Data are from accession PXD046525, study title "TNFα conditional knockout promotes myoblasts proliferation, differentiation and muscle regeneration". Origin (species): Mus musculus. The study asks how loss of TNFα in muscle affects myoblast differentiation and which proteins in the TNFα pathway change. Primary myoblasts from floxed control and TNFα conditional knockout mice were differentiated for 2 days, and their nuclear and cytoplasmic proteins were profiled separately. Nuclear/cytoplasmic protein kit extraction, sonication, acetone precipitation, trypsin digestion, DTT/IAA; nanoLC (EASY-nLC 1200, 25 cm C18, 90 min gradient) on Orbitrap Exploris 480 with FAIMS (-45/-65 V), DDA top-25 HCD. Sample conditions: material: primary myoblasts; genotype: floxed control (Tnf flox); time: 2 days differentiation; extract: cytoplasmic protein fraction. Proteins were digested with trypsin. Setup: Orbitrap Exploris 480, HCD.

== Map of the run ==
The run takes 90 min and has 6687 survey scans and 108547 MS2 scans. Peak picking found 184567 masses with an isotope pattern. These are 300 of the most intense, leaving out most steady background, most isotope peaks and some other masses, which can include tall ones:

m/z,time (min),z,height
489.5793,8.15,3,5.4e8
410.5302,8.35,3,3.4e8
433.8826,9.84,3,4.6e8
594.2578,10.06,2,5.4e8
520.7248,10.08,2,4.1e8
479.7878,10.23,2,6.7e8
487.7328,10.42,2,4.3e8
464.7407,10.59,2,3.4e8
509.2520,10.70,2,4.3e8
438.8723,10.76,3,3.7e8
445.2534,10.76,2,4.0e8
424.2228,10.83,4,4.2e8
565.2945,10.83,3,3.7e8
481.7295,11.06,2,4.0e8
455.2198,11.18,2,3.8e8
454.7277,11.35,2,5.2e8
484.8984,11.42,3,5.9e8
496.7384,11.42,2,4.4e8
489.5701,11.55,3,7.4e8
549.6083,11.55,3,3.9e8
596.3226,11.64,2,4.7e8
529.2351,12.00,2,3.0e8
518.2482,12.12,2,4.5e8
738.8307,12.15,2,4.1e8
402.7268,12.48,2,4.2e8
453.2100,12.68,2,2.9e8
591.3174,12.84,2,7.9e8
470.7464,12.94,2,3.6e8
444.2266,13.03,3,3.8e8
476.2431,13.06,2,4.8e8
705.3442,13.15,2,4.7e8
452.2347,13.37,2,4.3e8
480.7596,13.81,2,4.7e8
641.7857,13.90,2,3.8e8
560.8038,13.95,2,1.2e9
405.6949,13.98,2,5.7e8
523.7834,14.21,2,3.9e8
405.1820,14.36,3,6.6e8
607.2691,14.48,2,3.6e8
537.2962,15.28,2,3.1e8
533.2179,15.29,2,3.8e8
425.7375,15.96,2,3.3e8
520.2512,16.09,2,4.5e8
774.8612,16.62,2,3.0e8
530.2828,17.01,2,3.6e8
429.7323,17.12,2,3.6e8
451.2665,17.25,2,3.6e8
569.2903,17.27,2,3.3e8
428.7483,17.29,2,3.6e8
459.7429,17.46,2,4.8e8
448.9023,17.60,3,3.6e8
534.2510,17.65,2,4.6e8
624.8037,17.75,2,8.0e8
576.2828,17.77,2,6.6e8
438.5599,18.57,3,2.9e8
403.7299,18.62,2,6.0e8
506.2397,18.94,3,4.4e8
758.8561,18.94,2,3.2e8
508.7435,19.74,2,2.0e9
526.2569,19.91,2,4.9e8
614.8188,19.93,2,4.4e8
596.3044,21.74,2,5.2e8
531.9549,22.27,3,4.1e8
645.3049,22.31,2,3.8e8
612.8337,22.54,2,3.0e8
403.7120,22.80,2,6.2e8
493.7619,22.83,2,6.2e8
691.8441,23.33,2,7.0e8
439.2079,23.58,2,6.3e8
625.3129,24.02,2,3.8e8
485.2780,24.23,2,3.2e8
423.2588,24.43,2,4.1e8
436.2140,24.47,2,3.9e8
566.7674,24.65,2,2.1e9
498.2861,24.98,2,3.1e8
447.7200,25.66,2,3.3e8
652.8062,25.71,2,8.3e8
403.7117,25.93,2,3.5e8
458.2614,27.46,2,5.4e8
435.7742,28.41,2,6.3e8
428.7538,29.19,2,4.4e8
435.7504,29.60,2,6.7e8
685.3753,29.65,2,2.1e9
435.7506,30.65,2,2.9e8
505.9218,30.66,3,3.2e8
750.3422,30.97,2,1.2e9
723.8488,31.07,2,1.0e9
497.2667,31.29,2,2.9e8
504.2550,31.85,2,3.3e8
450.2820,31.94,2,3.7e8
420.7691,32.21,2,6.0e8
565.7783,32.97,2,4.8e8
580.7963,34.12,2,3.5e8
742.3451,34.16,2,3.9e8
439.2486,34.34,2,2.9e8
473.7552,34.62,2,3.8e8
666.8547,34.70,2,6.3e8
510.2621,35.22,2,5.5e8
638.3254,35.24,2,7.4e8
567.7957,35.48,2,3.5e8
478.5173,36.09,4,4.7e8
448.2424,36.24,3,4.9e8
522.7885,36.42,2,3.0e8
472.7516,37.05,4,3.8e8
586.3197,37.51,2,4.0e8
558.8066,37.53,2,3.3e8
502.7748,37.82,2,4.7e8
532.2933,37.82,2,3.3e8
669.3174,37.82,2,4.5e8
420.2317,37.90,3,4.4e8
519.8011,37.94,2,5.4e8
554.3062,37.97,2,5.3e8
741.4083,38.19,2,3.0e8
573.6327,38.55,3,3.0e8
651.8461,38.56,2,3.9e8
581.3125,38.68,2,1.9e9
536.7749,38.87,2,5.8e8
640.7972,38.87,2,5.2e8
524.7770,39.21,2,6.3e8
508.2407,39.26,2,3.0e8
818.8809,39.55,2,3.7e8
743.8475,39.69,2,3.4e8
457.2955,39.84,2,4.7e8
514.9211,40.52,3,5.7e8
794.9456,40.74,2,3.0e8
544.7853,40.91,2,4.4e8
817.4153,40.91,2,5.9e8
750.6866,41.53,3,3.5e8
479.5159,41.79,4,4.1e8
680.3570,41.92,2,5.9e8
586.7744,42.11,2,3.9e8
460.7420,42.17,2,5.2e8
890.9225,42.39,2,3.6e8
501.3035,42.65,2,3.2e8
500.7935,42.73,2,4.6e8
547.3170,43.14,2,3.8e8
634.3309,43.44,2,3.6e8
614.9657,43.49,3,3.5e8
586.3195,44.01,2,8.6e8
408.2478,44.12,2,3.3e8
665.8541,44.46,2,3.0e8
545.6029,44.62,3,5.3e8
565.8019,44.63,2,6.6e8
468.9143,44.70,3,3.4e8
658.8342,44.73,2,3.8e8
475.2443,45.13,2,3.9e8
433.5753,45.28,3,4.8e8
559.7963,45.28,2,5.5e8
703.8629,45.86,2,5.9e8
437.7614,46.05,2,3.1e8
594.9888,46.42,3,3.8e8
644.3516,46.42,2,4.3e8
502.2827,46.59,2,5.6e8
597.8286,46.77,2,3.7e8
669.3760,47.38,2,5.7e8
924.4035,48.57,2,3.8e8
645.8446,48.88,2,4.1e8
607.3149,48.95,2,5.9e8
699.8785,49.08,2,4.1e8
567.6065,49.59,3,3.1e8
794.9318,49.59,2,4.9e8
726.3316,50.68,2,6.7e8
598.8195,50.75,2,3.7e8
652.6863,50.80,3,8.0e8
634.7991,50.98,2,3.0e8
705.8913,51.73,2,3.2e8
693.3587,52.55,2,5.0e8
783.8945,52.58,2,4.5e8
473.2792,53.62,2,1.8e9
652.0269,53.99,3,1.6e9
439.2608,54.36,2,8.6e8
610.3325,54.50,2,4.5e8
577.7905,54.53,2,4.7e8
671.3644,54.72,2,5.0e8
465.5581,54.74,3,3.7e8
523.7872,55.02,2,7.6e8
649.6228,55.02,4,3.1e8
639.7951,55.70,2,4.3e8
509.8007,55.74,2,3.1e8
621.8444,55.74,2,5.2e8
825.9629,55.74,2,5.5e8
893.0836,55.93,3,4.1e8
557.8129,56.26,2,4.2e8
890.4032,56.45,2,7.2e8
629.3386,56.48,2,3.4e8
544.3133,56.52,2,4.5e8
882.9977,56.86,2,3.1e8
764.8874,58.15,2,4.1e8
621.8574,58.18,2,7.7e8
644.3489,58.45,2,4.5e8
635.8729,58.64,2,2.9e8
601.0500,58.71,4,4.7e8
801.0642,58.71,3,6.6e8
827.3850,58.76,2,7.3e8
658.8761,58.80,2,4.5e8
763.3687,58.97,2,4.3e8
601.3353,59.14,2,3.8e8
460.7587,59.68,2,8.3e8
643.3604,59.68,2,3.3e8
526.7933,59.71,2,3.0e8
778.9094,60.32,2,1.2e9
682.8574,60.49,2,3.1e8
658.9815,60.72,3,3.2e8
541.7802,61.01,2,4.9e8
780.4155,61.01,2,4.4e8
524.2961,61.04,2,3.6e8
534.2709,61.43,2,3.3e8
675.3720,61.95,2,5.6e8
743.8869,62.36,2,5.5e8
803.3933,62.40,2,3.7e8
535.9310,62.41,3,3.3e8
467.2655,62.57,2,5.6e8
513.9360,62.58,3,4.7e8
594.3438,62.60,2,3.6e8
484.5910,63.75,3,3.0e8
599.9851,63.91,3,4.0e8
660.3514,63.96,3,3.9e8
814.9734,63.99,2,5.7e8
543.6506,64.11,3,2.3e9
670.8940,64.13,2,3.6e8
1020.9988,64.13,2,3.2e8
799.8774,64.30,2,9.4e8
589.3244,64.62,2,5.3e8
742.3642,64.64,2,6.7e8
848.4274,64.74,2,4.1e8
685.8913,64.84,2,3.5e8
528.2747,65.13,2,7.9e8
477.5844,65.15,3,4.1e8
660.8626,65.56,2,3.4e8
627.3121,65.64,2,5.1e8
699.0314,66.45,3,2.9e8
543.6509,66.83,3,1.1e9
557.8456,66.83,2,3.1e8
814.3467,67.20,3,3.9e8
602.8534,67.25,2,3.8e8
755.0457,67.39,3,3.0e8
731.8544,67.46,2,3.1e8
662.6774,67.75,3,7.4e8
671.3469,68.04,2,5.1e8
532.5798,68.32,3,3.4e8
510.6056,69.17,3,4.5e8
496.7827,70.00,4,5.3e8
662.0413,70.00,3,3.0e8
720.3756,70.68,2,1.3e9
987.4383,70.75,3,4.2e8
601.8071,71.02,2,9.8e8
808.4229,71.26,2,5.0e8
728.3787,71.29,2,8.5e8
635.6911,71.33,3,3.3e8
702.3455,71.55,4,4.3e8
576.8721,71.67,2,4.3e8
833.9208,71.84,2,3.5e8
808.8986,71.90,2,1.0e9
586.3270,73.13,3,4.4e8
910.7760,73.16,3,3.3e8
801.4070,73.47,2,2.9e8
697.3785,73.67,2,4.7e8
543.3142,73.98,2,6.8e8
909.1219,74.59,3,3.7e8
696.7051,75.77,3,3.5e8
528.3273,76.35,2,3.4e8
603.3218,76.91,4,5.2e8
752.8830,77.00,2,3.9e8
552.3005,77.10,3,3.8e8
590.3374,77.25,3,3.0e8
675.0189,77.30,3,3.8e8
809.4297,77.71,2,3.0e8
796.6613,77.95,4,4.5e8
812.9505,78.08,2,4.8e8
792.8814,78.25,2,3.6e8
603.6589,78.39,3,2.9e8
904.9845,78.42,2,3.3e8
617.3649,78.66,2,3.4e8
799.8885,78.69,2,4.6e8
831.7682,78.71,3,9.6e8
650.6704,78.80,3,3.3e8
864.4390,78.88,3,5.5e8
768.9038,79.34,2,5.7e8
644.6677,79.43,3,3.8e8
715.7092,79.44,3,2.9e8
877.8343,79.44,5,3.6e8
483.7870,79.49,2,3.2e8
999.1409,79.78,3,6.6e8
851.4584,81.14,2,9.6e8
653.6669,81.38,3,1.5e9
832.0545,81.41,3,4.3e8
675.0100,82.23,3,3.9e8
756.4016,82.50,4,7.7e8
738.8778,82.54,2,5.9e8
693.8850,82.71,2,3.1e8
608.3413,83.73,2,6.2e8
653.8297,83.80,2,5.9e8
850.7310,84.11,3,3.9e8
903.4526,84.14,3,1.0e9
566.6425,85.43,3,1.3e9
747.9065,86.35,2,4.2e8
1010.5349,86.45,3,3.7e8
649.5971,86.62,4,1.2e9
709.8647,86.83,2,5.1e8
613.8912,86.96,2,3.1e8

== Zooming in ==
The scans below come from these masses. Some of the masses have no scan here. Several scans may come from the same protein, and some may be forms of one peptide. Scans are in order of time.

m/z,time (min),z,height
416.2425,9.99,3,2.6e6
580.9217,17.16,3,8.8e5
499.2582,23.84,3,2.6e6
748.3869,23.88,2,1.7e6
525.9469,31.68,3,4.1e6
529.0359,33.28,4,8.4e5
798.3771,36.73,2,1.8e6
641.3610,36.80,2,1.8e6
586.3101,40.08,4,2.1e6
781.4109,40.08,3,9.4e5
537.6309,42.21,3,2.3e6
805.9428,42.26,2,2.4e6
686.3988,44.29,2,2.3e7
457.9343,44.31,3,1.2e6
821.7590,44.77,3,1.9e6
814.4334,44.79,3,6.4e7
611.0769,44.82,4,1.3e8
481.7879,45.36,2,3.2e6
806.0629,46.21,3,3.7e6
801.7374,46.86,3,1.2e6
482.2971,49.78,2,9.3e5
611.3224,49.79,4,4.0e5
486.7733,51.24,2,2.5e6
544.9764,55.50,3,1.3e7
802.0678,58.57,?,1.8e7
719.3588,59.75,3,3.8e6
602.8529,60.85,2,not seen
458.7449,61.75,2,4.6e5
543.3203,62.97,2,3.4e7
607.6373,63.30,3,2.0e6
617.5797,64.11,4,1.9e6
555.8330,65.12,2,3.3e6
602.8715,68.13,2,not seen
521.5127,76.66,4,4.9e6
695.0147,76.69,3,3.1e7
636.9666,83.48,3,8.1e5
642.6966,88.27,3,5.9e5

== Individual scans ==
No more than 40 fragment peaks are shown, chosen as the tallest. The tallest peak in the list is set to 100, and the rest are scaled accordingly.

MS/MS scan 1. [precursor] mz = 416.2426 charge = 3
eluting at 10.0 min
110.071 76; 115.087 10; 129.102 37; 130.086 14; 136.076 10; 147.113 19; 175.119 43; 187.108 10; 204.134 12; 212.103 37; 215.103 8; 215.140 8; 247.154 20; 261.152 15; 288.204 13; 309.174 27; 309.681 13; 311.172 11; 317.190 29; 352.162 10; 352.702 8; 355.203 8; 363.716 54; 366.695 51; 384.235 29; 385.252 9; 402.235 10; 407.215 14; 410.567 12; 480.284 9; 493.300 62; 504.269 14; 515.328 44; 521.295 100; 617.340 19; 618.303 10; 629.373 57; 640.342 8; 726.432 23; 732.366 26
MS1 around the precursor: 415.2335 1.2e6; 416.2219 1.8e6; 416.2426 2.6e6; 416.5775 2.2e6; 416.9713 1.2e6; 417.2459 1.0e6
Explained peaks:
- 175.119: y1 +R
- 317.190: y3 +AA
- 515.328: y5 +VV
- 629.373: y6 +N
- 726.432: y7 +P
- 363.716: y7++
- 384.235: b3 +RLN
- 521.295: b4 +H
- 261.152: b4++
- 309.681: b5++ +P
- 366.695: b6++ +N
- 355.203: y7-NH3++
- 504.269: b4-NH3
- 493.300: a4
- 410.567: prec-NH3+++
- 212.103: int(PN)
- 311.172: int(PNV)
- 110.071: immonium H
Best hit: RLNHPNVVAAR (almost certain, 99%)

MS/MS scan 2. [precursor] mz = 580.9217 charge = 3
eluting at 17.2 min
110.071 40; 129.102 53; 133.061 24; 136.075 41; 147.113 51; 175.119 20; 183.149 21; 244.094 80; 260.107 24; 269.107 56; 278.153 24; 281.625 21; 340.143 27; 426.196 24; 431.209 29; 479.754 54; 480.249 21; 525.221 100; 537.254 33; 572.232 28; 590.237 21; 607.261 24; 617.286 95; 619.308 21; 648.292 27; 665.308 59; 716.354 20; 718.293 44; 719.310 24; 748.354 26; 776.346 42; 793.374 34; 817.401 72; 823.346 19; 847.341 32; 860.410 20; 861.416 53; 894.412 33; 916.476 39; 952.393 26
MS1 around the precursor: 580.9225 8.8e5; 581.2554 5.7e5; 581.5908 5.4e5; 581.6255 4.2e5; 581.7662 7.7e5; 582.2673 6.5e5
Explained peaks:
- 147.113: y1 +K
- 278.153: y2 +M
- 537.254: y4 +MQ
- 665.308: y5 +Q
- 793.374: y6 +Q
- 894.412: y7 +T
- 269.107: b2 +MH
- 340.143: b3 +A
- 590.237: b5 +SY
- 718.293: b6 +Q
- 847.341: b7 +E
- 129.102: y1-H2O
- 648.292: y5-NH3
- 776.346: y6-NH3
- 572.232: b5-H2O
- 110.071: immonium H
- 136.075: immonium Y
Best hit: MHASYQETQQMQMK (almost certain, 99%)

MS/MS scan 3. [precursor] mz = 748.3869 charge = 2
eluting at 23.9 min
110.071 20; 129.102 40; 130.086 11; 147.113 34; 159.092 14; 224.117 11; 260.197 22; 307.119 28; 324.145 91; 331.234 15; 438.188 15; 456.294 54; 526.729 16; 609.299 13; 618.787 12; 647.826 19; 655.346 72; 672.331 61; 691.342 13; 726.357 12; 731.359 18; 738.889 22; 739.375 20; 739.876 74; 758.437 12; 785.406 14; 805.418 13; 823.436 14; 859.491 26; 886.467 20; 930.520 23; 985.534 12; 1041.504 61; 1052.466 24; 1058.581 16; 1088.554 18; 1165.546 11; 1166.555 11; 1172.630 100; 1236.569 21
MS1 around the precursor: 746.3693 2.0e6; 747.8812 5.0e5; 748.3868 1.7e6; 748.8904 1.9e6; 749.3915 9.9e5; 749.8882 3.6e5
Explained peaks:
- 147.113: y1 +K
- 260.197: y2 +I
- 331.234: y3 +A
- 758.437: y7
- 859.491: y8 +T
- 930.520: y9 +A
- 1058.581: y10 +Q
- 1172.630: y11 +N
- 655.346: y12++ +H
- 324.145: b2 +WH
- 438.188: b3 +N
- 1052.466: b9
- 526.729: b9++
- 1165.546: b10 +I
- 1236.569: b11 +A
- 618.787: b11++
- 129.102: y1-H2O
- 130.086: y1-NH3
- 739.375: prec-H2O++
- 739.876: prec-NH3++
- 110.071: immonium H
- 159.092: immonium W
- 1166.555: b10 M+1
Best hit: WHNQATGEQIAIK (almost certain, 99%)

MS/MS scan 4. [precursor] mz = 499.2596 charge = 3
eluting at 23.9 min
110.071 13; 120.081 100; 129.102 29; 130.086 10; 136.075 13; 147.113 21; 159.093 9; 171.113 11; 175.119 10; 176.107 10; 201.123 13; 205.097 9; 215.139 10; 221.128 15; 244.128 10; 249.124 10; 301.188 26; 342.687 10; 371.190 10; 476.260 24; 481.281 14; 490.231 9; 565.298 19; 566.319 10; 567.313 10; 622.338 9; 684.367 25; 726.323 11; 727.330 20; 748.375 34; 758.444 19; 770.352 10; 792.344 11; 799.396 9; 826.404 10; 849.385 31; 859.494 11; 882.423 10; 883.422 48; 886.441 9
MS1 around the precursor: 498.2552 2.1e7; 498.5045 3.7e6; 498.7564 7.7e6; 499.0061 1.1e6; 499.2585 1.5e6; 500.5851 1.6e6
Same neutral mass as scan 3, in a different charge state and at about the same time. Recurring here: that scan's y1, y7 and y8.
Explained peaks:
- 147.113: y1 +K
- 758.444: y7
- 859.494: y8 +T
- 129.102: y1-H2O
- 130.086: y1-NH3
- 110.071: immonium H
- 159.093: immonium W
Best hit: WHNQATGEQIAIK (highly likely, 90%)

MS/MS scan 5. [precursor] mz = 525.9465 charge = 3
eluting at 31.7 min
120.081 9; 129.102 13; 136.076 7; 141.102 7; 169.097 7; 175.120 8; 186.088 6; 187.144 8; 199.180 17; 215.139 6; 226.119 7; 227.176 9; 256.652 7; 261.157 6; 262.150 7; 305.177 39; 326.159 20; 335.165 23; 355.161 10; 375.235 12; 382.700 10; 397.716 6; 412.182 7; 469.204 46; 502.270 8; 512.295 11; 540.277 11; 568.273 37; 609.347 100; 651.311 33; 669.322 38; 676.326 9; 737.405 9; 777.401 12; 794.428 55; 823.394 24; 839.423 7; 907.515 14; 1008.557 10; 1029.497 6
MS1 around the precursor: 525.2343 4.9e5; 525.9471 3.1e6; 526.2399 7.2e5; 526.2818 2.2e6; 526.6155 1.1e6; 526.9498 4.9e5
Explained peaks:
- 175.120: y1 +R
- 262.150: y2 +S
- 375.235: y3 +L
- 512.295: y4 +H
- 256.652: y4++
- 609.347: y5 +P
- 305.177: y5++
- 737.405: y6 +Q
- 794.428: y7 +G
- 397.716: y7++
- 907.515: y8 +L
- 1008.557: y9 +T
- 412.182: b5
- 469.204: b6 +G
- 568.273: b7 +V
- 669.322: b8 +T
- 839.423: b10 +LG
- 777.401: y7-NH3
- 651.311: b8-H2O
- 540.277: a7
- 186.088: int(GQ)
- 187.144: int(TL-CO)
- 215.139: int(TL)
- 226.119: int(QP)
Best hit: (+26)-AGGEAGVTLGQPHLSR (highly likely, 85%)

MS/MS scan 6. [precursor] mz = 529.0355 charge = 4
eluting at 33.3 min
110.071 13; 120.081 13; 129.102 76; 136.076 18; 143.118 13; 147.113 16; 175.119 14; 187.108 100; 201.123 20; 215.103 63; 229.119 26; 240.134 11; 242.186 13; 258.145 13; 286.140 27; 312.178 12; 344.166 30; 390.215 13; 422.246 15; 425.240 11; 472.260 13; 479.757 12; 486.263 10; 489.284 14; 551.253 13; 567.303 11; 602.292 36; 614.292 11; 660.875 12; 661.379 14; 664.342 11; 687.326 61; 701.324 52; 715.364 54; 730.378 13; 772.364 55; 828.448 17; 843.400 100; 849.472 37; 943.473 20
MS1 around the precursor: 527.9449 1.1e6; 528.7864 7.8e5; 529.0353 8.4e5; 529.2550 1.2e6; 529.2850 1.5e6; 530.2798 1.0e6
Explained peaks:
- 175.119: y1 +R
- 312.178: y2 +H
- 849.472: y8
- 425.240: y8++
- 489.284: y9++ +K
- 660.875: y12++ +ETI
- 229.119: b2 +EV
- 551.253: b5 +HAN
- 664.342: b6 +I
- 201.123: a2
- 110.071: immonium H
- 661.379: y12++ M+1
Best hit: EVHANIEETIKPLGGNVHR (highly likely, 90%)

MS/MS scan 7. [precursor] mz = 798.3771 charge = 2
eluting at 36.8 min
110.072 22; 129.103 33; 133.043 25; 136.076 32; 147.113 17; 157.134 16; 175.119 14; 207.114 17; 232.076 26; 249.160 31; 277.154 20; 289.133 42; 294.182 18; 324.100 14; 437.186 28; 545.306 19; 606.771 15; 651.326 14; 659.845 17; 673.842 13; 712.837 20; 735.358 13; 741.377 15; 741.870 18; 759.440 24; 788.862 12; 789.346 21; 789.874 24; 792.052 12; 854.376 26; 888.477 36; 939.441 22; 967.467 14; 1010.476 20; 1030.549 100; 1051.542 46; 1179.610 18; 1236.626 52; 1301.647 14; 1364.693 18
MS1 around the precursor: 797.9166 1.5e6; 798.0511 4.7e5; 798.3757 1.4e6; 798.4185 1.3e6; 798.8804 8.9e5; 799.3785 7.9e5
Explained peaks:
- 175.119: y1 +R
- 545.306: y4 +EQL
- 759.440: y6 +TI
- 888.477: y7 +E
- 1051.542: y8 +Y
- 1179.610: y9 +Q
- 1236.626: y10 +G
- 1364.693: y11 +Q
- 232.076: b2 +AC(cam)
- 673.842: y11-H2O++
- 789.874: prec-NH3++
- 133.043: immonium C(cam)
- 136.076: immonium Y
Best hit: AC(cam)QGQYETIEQLR (almost certain, 99%)

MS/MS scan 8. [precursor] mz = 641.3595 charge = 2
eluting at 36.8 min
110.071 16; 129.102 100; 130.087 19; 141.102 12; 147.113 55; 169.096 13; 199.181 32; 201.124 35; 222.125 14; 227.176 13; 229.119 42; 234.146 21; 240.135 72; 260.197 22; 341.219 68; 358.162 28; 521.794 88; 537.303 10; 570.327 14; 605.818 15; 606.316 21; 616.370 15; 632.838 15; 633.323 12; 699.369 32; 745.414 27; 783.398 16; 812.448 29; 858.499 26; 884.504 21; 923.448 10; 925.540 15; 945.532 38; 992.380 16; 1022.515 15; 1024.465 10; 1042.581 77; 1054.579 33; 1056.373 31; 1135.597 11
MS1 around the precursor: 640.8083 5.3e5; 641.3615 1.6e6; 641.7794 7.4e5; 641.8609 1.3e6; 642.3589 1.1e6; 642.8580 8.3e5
Explained peaks:
- 147.113: y1 +K
- 260.197: y2 +I
- 616.370: y5 +EQV
- 745.414: y6 +E
- 858.499: y7 +L
- 945.532: y8 +S
- 1042.581: y9 +P
- 521.794: y9++
- 240.135: b2 +(pyro)-QK
- 537.303: b5 +PSL
- 923.448: b8 +EEQ
- 1022.515: b9 +V
- 1135.597: b10 +I
- 129.102: y1-H2O
- 130.087: y1-NH3
- 222.125: b2-H2O
- 632.838: prec-NH3++
- 201.124: int(SL)
- 341.219: int(QVI)
Best hit: (pyro)-QKPSLEEQVIK (almost certain, 99%)

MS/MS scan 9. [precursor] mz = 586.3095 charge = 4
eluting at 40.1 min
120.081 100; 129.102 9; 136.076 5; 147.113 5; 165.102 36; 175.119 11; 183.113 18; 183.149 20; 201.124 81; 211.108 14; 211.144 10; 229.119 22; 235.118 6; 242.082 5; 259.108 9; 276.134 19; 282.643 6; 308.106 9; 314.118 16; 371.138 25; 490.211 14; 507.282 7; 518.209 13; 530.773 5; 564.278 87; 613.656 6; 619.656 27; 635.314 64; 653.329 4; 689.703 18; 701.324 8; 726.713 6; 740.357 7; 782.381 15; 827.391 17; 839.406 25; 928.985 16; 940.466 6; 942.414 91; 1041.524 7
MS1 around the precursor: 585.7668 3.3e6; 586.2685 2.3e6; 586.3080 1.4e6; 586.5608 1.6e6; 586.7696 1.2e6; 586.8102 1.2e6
Explained peaks:
- 147.113: y1 +K
- 653.329: y5
- 740.357: y6 +S
- 827.391: y7 +S
- 940.466: y8 +L
- 1041.524: y9 +T
- 928.985: y16++
- 619.656: y16+++
- 689.703: y18+++ +PL
- 276.134: b2 +FQ
- 129.102: y1-H2O
- 635.314: y5-H2O
- 259.108: b2-NH3
- 120.081: immonium F
- 136.076: immonium Y
Best hit: FQPLPHENKPLTLSSYQTNK (highly likely, 90%)

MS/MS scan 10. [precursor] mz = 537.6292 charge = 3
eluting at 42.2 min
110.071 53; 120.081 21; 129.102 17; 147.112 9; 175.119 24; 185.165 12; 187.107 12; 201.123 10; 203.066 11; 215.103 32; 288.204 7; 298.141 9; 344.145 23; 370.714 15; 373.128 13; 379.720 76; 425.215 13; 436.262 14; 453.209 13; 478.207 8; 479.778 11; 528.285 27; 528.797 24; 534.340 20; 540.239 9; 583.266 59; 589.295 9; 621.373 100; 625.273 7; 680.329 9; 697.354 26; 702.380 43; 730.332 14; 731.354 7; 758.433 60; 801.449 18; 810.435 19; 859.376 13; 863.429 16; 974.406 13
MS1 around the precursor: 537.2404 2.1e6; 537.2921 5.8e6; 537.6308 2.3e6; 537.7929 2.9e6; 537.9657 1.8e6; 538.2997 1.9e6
Explained peaks:
- 147.112: y1 +K
- 589.295: y5
- 702.380: y6 +L
- 801.449: y7 +V
- 697.354: b6
- 810.435: b7 +I
- 129.102: y1-H2O
- 680.329: b6-NH3
- 201.123: a2
Best hit: DLKPENIVLQQGEK (highly likely, 90%)

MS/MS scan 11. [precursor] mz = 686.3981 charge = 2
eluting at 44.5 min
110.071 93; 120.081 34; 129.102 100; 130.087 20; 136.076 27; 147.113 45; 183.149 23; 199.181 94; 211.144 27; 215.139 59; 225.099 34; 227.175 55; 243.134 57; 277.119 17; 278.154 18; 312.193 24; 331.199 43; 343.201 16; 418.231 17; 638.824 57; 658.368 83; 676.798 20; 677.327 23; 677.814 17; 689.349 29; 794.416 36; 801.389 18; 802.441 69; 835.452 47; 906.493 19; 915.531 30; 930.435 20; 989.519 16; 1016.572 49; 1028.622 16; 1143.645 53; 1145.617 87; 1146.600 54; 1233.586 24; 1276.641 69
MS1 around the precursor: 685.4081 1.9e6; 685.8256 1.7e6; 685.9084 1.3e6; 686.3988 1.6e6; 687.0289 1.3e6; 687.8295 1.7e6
Explained peaks:
- 147.113: y1 +K
- 802.441: y7
- 915.531: y8 +L
- 1016.572: y9 +T
- 1145.617: y10 +E
- 227.175: b2 +II
- 129.102: y1-H2O
- 130.087: y1-NH3
- 199.181: a2
Best hit: IIETLSQQLQAK (highly likely, 90%)

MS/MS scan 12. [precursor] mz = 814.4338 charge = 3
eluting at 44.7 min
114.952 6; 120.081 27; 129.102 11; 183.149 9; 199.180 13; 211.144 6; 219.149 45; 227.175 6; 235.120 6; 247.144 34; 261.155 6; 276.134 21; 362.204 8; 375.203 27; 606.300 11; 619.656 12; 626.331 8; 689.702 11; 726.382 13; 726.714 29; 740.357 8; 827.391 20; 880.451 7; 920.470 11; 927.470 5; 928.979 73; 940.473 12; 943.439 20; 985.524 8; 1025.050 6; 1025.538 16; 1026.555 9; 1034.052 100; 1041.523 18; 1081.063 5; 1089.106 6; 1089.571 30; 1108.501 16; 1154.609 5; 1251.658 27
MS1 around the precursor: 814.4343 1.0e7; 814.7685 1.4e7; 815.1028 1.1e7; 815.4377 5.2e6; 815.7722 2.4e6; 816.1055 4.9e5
Compared with scan 9, the neutral mass is about 99.07 Da heavier. Shared peaks include that scan's y6, y7, y8, y9, y16++ and y18+++. Shifted by that mass: that scan's b2 to 375.203 (b3 here).
Explained peaks:
- 261.155: y2 +NK
- 362.204: y3 +T
- 740.357: y6 +SYQ
- 827.391: y7 +S
- 940.473: y8 +L
- 1041.523: y9 +T
- 1154.609: y10 +L
- 1251.658: y11 +P
- 626.331: y11++
- 880.451: y15++
- 928.979: y16++ +P
- 985.524: y17++ +L
- 1034.052: y18++ +P
- 689.702: y18+++
- 247.144: b2 +VF
- 375.203: b3 +Q
- 129.102: y1-H2O
- 920.470: y16-NH3++
- 1025.050: y18-H2O++
- 1025.538: y18-NH3++
- 1089.571: y19-NH3++
- 219.149: a2
- 183.149: int(PL-CO)
- 211.144: int(PL)
- 235.120: int(PH)
- 276.134: int(FQ)
- 606.300: int(PHENK)
- 120.081: immonium F
Best hit: VFQPLPHENKPLTLSSYQTNK (almost certain, 99%)

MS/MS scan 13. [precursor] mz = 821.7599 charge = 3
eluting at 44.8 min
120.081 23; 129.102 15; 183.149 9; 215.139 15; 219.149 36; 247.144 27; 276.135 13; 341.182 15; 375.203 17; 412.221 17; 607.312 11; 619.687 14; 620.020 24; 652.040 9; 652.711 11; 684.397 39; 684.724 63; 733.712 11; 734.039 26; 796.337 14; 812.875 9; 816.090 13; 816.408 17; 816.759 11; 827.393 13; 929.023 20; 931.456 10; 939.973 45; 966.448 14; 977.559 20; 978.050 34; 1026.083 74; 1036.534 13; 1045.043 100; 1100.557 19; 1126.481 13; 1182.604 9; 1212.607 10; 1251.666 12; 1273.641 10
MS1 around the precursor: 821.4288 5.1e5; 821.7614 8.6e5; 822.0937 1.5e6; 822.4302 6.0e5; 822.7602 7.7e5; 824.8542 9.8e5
Explained peaks:
- 827.393: y7
- 1251.666: y11
- 939.973: y16++
- 1045.043: y18++ +PL
- 1182.604: y20++ +FQ
- 247.144: b2 +VF
- 375.203: b3 +Q
- 1212.607: b10
- 129.102: y1-H2O
- 931.456: y16-NH3++
- 1036.534: y18-NH3++
- 1100.557: y19-NH3++
- 219.149: a2
- 816.090: prec-NH3+++
- 120.081: immonium F
Best hit: VFQPLPHENKPLTLSSYQTNK with a sodium ion in place of a proton (+21.982 Da); the site is not settled (about even, 40%)

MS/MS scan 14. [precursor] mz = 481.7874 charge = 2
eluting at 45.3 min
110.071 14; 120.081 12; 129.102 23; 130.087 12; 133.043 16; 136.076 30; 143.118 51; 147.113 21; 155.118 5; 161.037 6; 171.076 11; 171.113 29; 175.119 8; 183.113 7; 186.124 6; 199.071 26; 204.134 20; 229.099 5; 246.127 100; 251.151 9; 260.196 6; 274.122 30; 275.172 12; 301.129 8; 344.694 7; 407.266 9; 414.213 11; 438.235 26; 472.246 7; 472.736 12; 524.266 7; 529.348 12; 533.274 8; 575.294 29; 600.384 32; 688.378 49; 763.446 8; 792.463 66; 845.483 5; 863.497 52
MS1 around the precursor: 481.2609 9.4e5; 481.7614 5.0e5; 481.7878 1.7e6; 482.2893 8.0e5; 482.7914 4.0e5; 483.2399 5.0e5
Explained peaks:
- 147.113: y1 +K
- 260.196: y2 +I
- 407.266: y3 +F
- 792.463: y7
- 863.497: y8 +A
- 171.113: b2 +VA
- 129.102: y1-H2O
- 130.087: y1-NH3
- 845.483: y8-H2O
- 143.118: a2
- 120.081: immonium F
Best hit: VAGTNLFIK (almost certain, 99%)

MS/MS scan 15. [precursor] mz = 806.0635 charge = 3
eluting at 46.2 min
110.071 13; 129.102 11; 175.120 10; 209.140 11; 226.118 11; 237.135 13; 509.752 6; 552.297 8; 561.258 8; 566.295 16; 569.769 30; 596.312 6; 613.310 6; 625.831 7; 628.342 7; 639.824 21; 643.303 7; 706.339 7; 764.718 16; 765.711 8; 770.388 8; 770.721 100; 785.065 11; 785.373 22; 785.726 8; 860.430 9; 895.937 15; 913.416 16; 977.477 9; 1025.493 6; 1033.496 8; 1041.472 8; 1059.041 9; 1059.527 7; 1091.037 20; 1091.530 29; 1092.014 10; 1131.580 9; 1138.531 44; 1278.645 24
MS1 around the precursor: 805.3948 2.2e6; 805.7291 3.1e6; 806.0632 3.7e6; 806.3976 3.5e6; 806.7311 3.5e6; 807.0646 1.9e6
Explained peaks:
- 175.120: y1 +R
- 613.310: y4 +FQY
- 913.416: y7 +QGD
- 1041.472: y8 +Q
- 1138.531: y9 +P
- 569.769: y9++
- 643.303: y10++ +F
- 509.752: b10++
- 1131.580: b11 +L
- 566.295: b11++
- 1278.645: b12 +F
- 639.824: b12++
- 561.258: y9-NH3++
- 226.118: int(PQ)
- 110.071: immonium H
Best hit: SPVEKPHN(deam)GALFPQQGDFQYR (more likely than not, 75%)

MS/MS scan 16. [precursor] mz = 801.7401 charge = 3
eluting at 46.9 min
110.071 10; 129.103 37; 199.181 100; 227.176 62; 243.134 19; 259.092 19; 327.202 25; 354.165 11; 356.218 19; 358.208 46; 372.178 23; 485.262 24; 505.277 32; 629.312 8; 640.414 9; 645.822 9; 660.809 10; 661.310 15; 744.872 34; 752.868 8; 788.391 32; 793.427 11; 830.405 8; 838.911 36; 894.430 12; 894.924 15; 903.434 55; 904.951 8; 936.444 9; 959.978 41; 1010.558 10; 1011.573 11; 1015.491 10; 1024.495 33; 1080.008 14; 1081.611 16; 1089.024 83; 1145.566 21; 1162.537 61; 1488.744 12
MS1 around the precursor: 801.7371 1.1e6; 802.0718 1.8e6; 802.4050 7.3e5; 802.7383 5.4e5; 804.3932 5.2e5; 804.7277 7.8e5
Explained peaks:
- 358.208: y3 +PNK
- 505.277: y4 +F
- 936.444: y8
- 1162.537: y10 +PE
- 645.822: y11++ +K
- 1488.744: y13 +PT
- 744.872: y13++
- 788.391: y14++ +S
- 838.911: y15++ +T
- 903.434: y16++ +E
- 959.978: y17++ +L
- 1024.495: y18++ +E
- 1089.024: y19++ +E
- 1145.566: y20++ +L
- 227.176: b2 +LL
- 356.218: b3 +E
- 485.262: b4 +E
- 129.103: y1-H2O
- 830.405: y15-NH3++
- 894.430: y16-H2O++
- 894.924: y16-NH3++
- 1015.491: y18-H2O++
- 1080.008: y19-H2O++
- 199.181: a2
- 243.134: int(LE)
- 259.092: int(EE)
- 327.202: int(PTK)
- 354.165: int(LEE-H2O)
- 372.178: int(LEE)
Best hit: LLEELETSPTKPETSQDFPNK (almost certain, 99%)

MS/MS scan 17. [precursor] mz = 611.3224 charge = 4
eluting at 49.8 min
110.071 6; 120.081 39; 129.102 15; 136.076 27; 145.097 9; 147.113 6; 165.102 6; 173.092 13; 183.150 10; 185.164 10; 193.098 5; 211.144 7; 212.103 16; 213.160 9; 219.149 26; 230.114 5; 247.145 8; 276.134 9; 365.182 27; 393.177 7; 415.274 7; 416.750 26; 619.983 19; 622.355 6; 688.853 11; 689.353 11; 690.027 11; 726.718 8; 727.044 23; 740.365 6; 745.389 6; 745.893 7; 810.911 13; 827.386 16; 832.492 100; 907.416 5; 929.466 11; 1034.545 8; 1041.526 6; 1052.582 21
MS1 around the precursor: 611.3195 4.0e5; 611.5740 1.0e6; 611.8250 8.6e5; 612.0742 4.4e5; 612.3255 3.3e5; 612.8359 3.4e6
Against scan 12, this peptide measures about 0.98 Da heavier. The peaks in common include that scan's b2, y6, y7 and y9. Shifted by that mass, divided by the ion's charge: scan 12's y16++ to 929.466, y18++ to 1034.545, y18+++ to 690.027.
Explained peaks:
- 147.113: y1 +K
- 740.365: y6
- 827.386: y7 +S
- 1041.526: y9 +TL
- 929.466: y16++
- 619.983: y16+++
- 1034.545: y18++ +PL
- 690.027: y18+++
- 247.145: b2 +VF
- 129.102: y1-H2O
- 173.092: y3-NH3++
- 219.149: a2
- 393.177: int(YQT)
- 110.071: immonium H
- 120.081: immonium F
- 136.076: immonium Y
Best hit: VFQPLPHEN(deam)KPLTLSSYQTNK (more likely than not, 80%)

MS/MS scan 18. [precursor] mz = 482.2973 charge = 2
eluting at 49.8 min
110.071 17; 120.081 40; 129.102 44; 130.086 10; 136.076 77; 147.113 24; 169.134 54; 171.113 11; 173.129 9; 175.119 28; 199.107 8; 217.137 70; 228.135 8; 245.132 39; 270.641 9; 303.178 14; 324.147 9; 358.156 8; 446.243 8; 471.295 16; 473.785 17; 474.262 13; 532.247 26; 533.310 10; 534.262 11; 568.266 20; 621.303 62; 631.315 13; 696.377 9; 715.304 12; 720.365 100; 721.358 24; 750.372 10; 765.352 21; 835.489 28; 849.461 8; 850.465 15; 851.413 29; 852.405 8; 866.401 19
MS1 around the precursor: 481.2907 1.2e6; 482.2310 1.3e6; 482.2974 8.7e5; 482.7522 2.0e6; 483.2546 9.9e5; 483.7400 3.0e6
Explained peaks:
- 147.113: y1 +K
- 835.489: y7
- 129.102: y1-H2O
- 130.086: y1-NH3
- 473.785: prec-NH3++
- 120.081: immonium F
Best hit: KDFLLSLK (about even, 50%)

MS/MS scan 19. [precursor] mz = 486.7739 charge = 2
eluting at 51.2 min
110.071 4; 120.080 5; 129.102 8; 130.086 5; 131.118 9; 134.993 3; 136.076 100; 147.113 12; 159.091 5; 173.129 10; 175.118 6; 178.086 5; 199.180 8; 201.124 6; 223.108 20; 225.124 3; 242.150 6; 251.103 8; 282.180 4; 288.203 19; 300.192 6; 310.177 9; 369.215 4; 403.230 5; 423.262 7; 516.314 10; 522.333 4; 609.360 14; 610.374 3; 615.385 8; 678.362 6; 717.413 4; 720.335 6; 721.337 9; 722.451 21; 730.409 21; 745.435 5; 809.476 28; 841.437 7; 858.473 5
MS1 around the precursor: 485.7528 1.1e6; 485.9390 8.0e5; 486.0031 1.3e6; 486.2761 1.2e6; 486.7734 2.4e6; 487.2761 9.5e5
Explained peaks:
- 147.113: y1 +K
- 310.177: y2 +Y
- 423.262: y3 +L
- 522.333: y4 +V
- 609.360: y5 +S
- 722.451: y6 +L
- 809.476: y7 +S
- 251.103: b2 +YS
- 129.102: y1-H2O
- 130.086: y1-NH3
- 223.108: a2
- 173.129: int(SL-CO)
- 201.124: int(SL)
- 282.180: int(LSV-H2O)
- 300.192: int(LSV)
- 136.076: immonium Y
Best hit: YSLSVLYK (almost certain, 99%)

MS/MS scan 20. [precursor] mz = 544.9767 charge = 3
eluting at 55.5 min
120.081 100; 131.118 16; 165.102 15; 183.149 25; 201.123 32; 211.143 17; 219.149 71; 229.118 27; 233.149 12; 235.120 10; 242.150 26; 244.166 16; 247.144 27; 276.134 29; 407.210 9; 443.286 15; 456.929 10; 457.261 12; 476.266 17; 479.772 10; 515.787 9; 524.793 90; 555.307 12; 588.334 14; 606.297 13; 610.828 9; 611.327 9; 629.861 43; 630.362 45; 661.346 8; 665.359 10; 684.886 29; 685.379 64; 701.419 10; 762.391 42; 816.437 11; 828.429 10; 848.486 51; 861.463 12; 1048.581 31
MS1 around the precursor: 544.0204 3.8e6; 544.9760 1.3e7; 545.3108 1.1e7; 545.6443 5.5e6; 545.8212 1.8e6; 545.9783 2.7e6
Against scan 12, the neutral mass is about 808.37 Da lighter. The peaks in common include scan 12's b2. Shifted by that mass, divided by the ion's charge: that scan's y9 to 233.149 (y2 here), y11 to 443.286 (y4 here), y15++ to 476.266 (y8++ here), y16++ to 524.793 (y9++ here), y18++ to 629.861 (y11++ here).
Explained peaks:
- 233.149: y2 +TL
- 443.286: y4 +PL
- 476.266: y8++
- 1048.581: y9 +P
- 524.793: y9++
- 629.861: y11++ +PL
- 247.144: b2 +VF
- 515.787: y9-H2O++
- 684.886: y12-H2O++
- 685.379: y12-NH3++
- 665.359: b6-NH3
- 219.149: a2
- 183.149: int(PL-CO)
- 211.143: int(PL)
- 235.120: int(PH)
- 276.134: int(FQ)
- 606.297: int(PHENK)
- 120.081: immonium F
- 630.362: y11++ M+1
Best hit: VFQPLPHENKPLTL (highly likely, 90%)

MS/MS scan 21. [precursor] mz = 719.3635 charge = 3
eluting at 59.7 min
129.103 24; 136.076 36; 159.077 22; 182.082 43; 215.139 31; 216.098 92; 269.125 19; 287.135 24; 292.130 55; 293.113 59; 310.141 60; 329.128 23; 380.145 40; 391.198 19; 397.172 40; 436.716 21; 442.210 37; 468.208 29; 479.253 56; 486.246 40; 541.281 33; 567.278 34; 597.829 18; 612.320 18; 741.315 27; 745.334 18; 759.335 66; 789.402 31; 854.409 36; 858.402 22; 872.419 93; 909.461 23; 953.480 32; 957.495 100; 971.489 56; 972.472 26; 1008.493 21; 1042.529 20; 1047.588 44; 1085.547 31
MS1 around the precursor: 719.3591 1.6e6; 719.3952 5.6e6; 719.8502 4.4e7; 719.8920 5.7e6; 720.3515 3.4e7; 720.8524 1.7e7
Explained peaks:
- 789.402: y8
- 957.495: y10 +PA
- 479.253: y10++
- 1085.547: y12 +GA
- 745.334: b7
- 858.402: b8 +I
- 972.472: b9 +N
Best hit: SNC(cam)NVAVINVGAPAAGMNAAVR (highly likely, 90%)

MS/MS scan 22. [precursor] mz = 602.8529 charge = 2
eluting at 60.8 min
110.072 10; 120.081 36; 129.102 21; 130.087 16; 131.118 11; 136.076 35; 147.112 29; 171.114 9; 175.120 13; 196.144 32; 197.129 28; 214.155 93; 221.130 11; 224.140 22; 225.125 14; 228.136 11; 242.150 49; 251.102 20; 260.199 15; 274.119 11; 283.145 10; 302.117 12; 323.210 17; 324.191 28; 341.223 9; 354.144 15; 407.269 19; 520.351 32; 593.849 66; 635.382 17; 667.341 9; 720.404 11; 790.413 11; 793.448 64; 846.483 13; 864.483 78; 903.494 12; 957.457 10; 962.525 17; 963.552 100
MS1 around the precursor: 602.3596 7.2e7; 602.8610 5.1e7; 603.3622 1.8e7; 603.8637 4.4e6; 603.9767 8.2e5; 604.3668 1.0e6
Against scan 14, the neutral mass is about 242.13 Da heavier. Shared peaks include scan 14's y1, y2 and y3.
Explained peaks:
- 147.112: y1 +K
- 260.199: y2 +I
- 407.269: y3 +F
- 520.351: y4 +L
- 635.382: y5 +N(deam)
- 793.448: y7 +GT
- 864.483: y8 +A
- 963.552: y9 +V
- 242.150: b2 +QI
- 341.223: b3 +V
- 129.102: y1-H2O
- 130.087: y1-NH3
- 846.483: y8-H2O
- 224.140: b2-H2O
- 225.125: b2-NH3
- 323.210: b3-H2O
- 324.191: b3-NH3
- 667.341: b7-H2O
- 214.155: a2
- 593.849: prec-H2O++
- 171.114: int(VA)
- 228.136: int(VAG)
- 120.081: immonium F
Best hit: QIVAGTN(deam)LFIK (almost certain, 99%)

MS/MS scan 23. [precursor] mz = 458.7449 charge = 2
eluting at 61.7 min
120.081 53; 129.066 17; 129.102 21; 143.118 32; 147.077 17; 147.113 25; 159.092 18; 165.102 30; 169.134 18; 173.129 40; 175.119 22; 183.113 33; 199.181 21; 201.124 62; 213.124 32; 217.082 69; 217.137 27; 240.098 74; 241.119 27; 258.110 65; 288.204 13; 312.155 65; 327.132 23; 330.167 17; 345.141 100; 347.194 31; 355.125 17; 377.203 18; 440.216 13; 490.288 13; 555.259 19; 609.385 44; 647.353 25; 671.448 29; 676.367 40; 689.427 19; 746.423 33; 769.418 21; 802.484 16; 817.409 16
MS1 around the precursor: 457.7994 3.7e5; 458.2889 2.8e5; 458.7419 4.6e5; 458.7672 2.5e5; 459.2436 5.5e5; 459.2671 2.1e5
Explained peaks: nothing assigned
Best hit: not identified

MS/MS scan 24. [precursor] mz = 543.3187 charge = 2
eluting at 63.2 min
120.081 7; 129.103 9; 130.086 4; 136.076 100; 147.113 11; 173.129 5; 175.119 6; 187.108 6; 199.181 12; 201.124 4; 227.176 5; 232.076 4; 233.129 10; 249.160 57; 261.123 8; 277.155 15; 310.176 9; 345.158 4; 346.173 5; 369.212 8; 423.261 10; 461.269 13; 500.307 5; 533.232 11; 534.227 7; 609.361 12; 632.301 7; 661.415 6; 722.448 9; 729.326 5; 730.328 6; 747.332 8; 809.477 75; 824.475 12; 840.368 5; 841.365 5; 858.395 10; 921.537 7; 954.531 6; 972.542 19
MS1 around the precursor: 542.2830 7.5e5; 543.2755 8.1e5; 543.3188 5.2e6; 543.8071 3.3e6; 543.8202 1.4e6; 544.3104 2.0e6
Compared with scan 19, this peptide measures about 113.09 Da heavier. Shared peaks include that scan's y1, y2, y3, y5, y6 and y7.
Explained peaks:
- 147.113: y1 +K
- 310.176: y2 +Y
- 423.261: y3 +L
- 609.361: y5 +SV
- 722.448: y6 +L
- 809.477: y7 +S
- 972.542: y8 +Y
- 277.155: b2 +LY
- 129.103: y1-H2O
- 130.086: y1-NH3
- 954.531: y8-H2O
- 346.173: b3-H2O
- 249.160: a2
- 173.129: int(SL-CO)
- 187.108: int(SV)
- 201.124: int(SL)
- 136.076: immonium Y
Best hit: LYSLSVLYK (almost certain, 99%)
Probably mixed in: AC(cam)LISLGYDVENDR/3 at m/z 542.26, with y1 175.119, b2 232.076, b3 345.158, y4 533.232, y5 632.301, y6 747.332

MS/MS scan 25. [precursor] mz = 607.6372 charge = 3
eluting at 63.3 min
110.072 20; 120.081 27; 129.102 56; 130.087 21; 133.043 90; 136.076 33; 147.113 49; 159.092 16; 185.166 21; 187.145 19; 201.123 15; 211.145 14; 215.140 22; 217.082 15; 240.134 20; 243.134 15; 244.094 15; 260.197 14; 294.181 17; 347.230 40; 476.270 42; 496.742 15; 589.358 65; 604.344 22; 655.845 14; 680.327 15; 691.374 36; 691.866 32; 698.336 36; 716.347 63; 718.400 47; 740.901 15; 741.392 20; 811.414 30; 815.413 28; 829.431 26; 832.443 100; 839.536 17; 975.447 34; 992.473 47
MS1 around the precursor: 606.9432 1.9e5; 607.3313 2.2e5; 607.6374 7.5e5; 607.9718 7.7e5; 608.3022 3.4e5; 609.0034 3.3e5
Explained peaks:
- 147.113: y1 +K
- 260.197: y2 +L
- 347.230: y3 +S
- 476.270: y4 +E
- 589.358: y5 +L
- 718.400: y6 +E
- 832.443: y7 +N
- 992.473: y8 +C(cam)
- 496.742: y8++
- 716.347: b6
- 829.431: b7 +L
- 129.102: y1-H2O
- 130.087: y1-NH3
- 815.413: y7-NH3
- 975.447: y8-NH3
- 240.134: b2-H2O
- 698.336: b6-H2O
- 811.414: b7-H2O
- 187.145: int(IT-CO)
- 201.123: int(SL)
- 215.140: int(IT)
- 217.082: int(TD)
- 243.134: int(EI)
- 244.094: int(NE)
- 133.043: immonium C(cam)
Best hit: EKEITDLC(cam)NELESLK (almost certain, 99%)

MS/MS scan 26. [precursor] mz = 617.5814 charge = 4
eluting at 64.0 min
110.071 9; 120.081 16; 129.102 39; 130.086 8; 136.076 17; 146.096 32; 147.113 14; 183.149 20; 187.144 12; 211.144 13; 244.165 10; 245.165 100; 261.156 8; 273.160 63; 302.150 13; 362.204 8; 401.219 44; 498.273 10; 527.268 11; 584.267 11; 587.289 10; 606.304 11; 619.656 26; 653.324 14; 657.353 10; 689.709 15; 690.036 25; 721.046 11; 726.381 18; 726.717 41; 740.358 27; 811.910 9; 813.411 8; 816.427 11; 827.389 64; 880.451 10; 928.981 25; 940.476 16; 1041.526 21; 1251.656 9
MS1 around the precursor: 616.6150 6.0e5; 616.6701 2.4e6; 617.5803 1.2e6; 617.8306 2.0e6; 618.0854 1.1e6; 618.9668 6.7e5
Relative to scan 12, this peptide measures about 26.02 Da heavier. Shared peaks include that scan's y6, y7, y8, y9, y11, y15++, y16++ and y18+++. Moved by the same mass: scan 12's b2 to 273.160, b3 to 401.219.
Explained peaks:
- 147.113: y1 +K
- 261.156: y2 +N
- 362.204: y3 +T
- 653.324: y5 +YQ
- 740.358: y6 +S
- 827.389: y7 +S
- 940.476: y8 +L
- 1041.526: y9 +T
- 1251.656: y11 +PL
- 880.451: y15++
- 928.981: y16++ +P
- 619.656: y16+++
- 689.709: y18+++ +PL
- 273.160: b2 +(+26)-VF
- 401.219: b3 +Q
- 498.273: b4 +P
- 657.353: b11++
- 129.102: y1-H2O
- 130.086: y1-NH3
- 245.165: a2
- 183.149: int(PL-CO)
- 211.144: int(PL)
- 606.304: int(PHENK)
- 110.071: immonium H
- 120.081: immonium F
- 136.076: immonium Y
Best hit: (+26)-VFQPLPHENKPLTLSSYQTNK (highly likely, 85%)

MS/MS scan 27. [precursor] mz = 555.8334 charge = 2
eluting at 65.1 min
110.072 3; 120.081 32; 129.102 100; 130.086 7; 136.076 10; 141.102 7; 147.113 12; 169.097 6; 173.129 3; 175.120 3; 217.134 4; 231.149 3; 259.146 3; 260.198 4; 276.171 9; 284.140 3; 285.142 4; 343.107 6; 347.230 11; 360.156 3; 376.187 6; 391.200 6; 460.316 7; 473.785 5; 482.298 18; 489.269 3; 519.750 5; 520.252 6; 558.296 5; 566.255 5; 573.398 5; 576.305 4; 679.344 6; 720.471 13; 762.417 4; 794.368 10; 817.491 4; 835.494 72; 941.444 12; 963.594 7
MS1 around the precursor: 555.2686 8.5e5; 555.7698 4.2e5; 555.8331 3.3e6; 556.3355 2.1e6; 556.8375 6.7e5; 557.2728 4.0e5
Explained peaks:
- 147.113: y1 +K
- 260.198: y2 +L
- 347.230: y3 +S
- 460.316: y4 +L
- 573.398: y5 +L
- 720.471: y6 +F
- 835.494: y7 +D
- 963.594: y8 +K
- 482.298: y8++
- 276.171: b2 +FK
- 391.200: b3 +D
- 129.102: y1-H2O
- 130.086: y1-NH3
- 817.491: y7-H2O
- 473.785: y8-NH3++
- 259.146: b2-NH3
- 520.252: b4-H2O
- 376.187: int(DFL)
- 489.269: int(DFLL)
- 120.081: immonium F
Best hit: FKDFLLSLK (almost certain, 99%)

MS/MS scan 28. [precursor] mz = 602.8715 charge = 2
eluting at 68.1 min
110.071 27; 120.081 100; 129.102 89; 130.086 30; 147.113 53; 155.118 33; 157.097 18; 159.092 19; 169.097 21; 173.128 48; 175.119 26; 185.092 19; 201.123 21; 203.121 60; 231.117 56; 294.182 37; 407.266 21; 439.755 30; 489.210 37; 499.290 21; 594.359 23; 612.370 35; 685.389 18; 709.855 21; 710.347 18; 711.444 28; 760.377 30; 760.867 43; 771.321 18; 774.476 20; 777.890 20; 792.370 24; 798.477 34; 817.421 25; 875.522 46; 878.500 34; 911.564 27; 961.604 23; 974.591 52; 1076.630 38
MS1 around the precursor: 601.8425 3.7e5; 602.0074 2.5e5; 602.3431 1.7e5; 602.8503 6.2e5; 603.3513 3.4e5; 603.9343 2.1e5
Explained peaks:
- 147.113: y1 +K
- 294.182: y2 +F
- 407.266: y3 +L
- 961.604: y8
- 1076.630: y9 +D
- 685.389: b6
- 798.477: b7 +I
- 911.564: b8 +L
- 129.102: y1-H2O
- 130.086: y1-NH3
- 594.359: prec-NH3++
- 120.081: immonium F
Best hit: KDTNLLILFK (almost certain, 99%)

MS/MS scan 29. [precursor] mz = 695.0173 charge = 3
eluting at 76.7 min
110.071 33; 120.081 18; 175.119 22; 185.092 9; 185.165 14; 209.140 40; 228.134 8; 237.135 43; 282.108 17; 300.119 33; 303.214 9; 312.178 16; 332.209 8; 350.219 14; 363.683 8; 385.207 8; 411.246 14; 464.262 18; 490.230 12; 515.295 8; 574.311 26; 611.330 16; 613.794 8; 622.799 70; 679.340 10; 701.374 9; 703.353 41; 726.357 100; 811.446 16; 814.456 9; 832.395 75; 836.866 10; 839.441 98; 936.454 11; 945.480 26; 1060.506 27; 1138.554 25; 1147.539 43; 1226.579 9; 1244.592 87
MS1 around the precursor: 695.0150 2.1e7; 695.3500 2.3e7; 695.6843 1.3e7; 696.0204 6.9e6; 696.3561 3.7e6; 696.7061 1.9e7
Explained peaks:
- 175.119: y1 +R
- 312.178: y2 +H
- 411.246: y3 +V
- 574.311: y4 +Y
- 703.353: y5 +E
- 832.395: y6 +E
- 945.480: y7 +I
- 1060.506: y8 +D
- 1147.539: y9 +S
- 1244.592: y10 +P
- 622.799: y10++
- 679.340: y11++ +L
- 237.135: b2 +HV
- 350.219: b3 +I
- 464.262: b4 +N
- 611.330: b5 +F
- 726.357: b6 +D
- 363.683: b6++
- 839.441: b7 +L
- 1138.554: b10 +PSD
- 1226.579: y10-H2O
- 613.794: y10-H2O++
- 332.209: b3-H2O
- 209.140: a2
- 811.446: a7
- 185.092: int(PS)
- 228.134: int(IN)
- 282.108: int(PSD-H2O)
- 300.119: int(PSD)
- 490.230: int(INFD)
- 110.071: immonium H
- 120.081: immonium F
Best hit: HVINFDLPSDIEEYVHR (almost certain, 99%)

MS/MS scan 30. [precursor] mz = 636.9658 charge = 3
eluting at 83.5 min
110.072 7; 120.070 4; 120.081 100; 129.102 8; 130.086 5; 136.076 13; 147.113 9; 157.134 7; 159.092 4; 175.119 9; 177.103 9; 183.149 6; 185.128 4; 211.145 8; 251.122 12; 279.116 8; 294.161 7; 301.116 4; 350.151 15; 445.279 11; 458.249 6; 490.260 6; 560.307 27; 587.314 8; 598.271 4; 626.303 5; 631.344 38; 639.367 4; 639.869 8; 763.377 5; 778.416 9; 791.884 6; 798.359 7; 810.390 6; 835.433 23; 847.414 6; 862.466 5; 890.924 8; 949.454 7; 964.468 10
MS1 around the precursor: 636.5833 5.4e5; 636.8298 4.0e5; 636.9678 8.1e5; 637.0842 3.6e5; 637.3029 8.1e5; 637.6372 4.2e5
Explained peaks:
- 147.113: y1 +K
- 445.279: y4 +GQI
- 560.307: y5 +N(deam)
- 631.344: y6 +A
- 778.416: y7 +F
- 835.433: y8 +G
- 964.468: y9 +E
- 279.116: b2 +MF
- 350.151: b3 +A
- 626.303: b5 +IY
- 798.359: b7 +DG
- 129.102: y1-H2O
- 130.086: y1-NH3
- 251.122: a2
- 157.134: int(AI-CO)
- 185.128: int(AI)
- 301.116: int(N(deam)GQ)
- 120.081: immonium F
- 136.076: immonium Y
Best hit: MFAIYDGFEGFAN(deam)GQIK (almost certain, 99%)

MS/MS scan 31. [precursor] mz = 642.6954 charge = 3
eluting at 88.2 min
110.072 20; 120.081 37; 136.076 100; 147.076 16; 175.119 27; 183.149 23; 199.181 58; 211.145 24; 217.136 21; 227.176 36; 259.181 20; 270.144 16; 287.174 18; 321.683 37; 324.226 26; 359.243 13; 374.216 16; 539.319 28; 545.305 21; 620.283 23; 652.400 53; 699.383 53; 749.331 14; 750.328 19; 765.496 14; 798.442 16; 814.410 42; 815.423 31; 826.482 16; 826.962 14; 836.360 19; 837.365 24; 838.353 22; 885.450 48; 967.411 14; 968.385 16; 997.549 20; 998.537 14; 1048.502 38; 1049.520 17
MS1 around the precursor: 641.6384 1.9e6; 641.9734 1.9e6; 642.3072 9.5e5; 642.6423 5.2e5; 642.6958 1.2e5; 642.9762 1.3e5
Explained peaks:
- 175.119: y1 +R
- 359.243: y3 +AL
- 545.305: y5 +GE
- 321.683: y6++ +P
- 699.383: y7 +G
- 814.410: y8 +D
- 885.450: y9 +A
- 1048.502: y10 +Y
- 227.176: b2 +LL
- 324.226: b3 +P
- 765.496: b7
- 199.181: a2
- 183.149: int(LP-CO)
- 211.145: int(LP)
- 539.319: int(PILSQ)
- 136.076: immonium Y
Best hit: LLPILSQIYADGPGEALR (almost certain, 99%)

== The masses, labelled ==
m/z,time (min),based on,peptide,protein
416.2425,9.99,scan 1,RLNHPNVVAAR,Ikbkb
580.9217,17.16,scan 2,MHASYQETQQMQMK,Ktn1
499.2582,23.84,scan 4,WHNQATGEQIAIK,Ikbkb
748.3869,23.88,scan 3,WHNQATGEQIAIK,Ikbkb
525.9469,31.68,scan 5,(+26)-AGGEAGVTLGQPHLSR,Eif2s3y
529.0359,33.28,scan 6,EVHANIEETIKPLGGNVHR,Vcan
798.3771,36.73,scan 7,AC(cam)QGQYETIEQLR,Tbc1d10a
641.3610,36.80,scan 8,(pyro)-QKPSLEEQVIK,Ktn1
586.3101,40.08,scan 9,FQPLPHENKPLTLSSYQTNK,Cstb
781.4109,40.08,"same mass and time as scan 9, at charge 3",FQPLPHENKPLTLSSYQTNK,Cstb
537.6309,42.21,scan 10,DLKPENIVLQQGEK,Ikbkb
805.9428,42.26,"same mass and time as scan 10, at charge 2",DLKPENIVLQQGEK,Ikbkb
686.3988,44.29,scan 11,IIETLSQQLQAK,Pfdn2
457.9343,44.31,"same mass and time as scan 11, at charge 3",IIETLSQQLQAK,Pfdn2
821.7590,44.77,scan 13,VFQPLPHENKPLTLSSYQTNK with a sodium ion in place of a proton (+21.982 Da); the site is not settled (only a guess),"Cstb, if the peptide is right"
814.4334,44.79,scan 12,VFQPLPHENKPLTLSSYQTNK,Cstb
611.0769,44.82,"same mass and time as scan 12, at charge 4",VFQPLPHENKPLTLSSYQTNK,Cstb
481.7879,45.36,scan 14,VAGTNLFIK,Cstb
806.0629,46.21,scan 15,SPVEKPHN(deam)GALFPQQGDFQYR (uncertain),"Slc35e1, if the peptide is right"
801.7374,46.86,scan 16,LLEELETSPTKPETSQDFPNK,Vcan
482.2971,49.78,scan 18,KDFLLSLK (only a guess),"Ktn1, if the peptide is right"
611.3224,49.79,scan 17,VFQPLPHEN(deam)KPLTLSSYQTNK (uncertain),"Cstb, if the peptide is right"
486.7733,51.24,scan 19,YSLSVLYK,Ykt6
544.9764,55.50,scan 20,VFQPLPHENKPLTL,Cstb
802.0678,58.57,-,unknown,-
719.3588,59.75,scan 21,SNC(cam)NVAVINVGAPAAGMNAAVR,Pfkp
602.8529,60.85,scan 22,QIVAGTN(deam)LFIK,Cstb
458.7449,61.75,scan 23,unknown,-
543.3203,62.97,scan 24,LYSLSVLYK,Ykt6
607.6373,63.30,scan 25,EKEITDLC(cam)NELESLK,Ktn1
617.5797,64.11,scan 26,(+26)-VFQPLPHENKPLTLSSYQTNK,Cstb
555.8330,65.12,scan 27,FKDFLLSLK,Ktn1
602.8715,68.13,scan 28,KDTNLLILFK,Ssb
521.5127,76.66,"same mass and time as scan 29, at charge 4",HVINFDLPSDIEEYVHR,Ddx3x (or a close relative)
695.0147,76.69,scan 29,HVINFDLPSDIEEYVHR,Ddx3x (or a close relative)
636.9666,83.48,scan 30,MFAIYDGFEGFAN(deam)GQIK,Pfkp
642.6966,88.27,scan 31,LLPILSQIYADGPGEALR,Ddx3x

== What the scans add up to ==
- Scans 1, 3, 4 and 10: 3 peptides of Inhibitor of nuclear factor kappa-B kinase subunit beta (Ikbkb, O88351). These scans cover residues 32-44, 67-77 and 145-158 of its 757 residues.
- Scans 2, 8, 25 and 27: 4 peptides of Kinectin (Ktn1, Q61595). These scans cover residues 121-131, 287-295, 397-410 and 981-995 of its 1327 residues. Scan 18 may belong here too.
- Scans 6 and 16: 2 peptides of Versican core protein (Vcan, Q62059). These scans cover residues 2841-2859 and 2882-2902 of its 3357 residues.
- Scans 9, 12, 14, 20, 22 and 26: 5 peptides of Cystatin-B (Cstb, Q62426). These scans cover residues 46-56 and 69-89 of its 98 residues. Scans 13 and 17 may belong here too.
- Scans 19 and 24: 2 peptides of Synaptobrevin homolog YKT6 (Ykt6, Q9CQW1). These scans cover residues 3-11 of its 198 residues.
- Scans 21 and 30: 2 peptides of ATP-dependent 6-phosphofructokinase, platelet type (Pfkp, Q9WUA3). These scans cover residues 408-429 and 442-458 of its 784 residues.
- Scans 29 and 31: 2 peptides of ATP-dependent RNA helicase DDX3X (Ddx3x, Q62167). These scans cover residues 235-252 and 512-528 of its 662 residues. 1 of the peptides could also come from a close relative.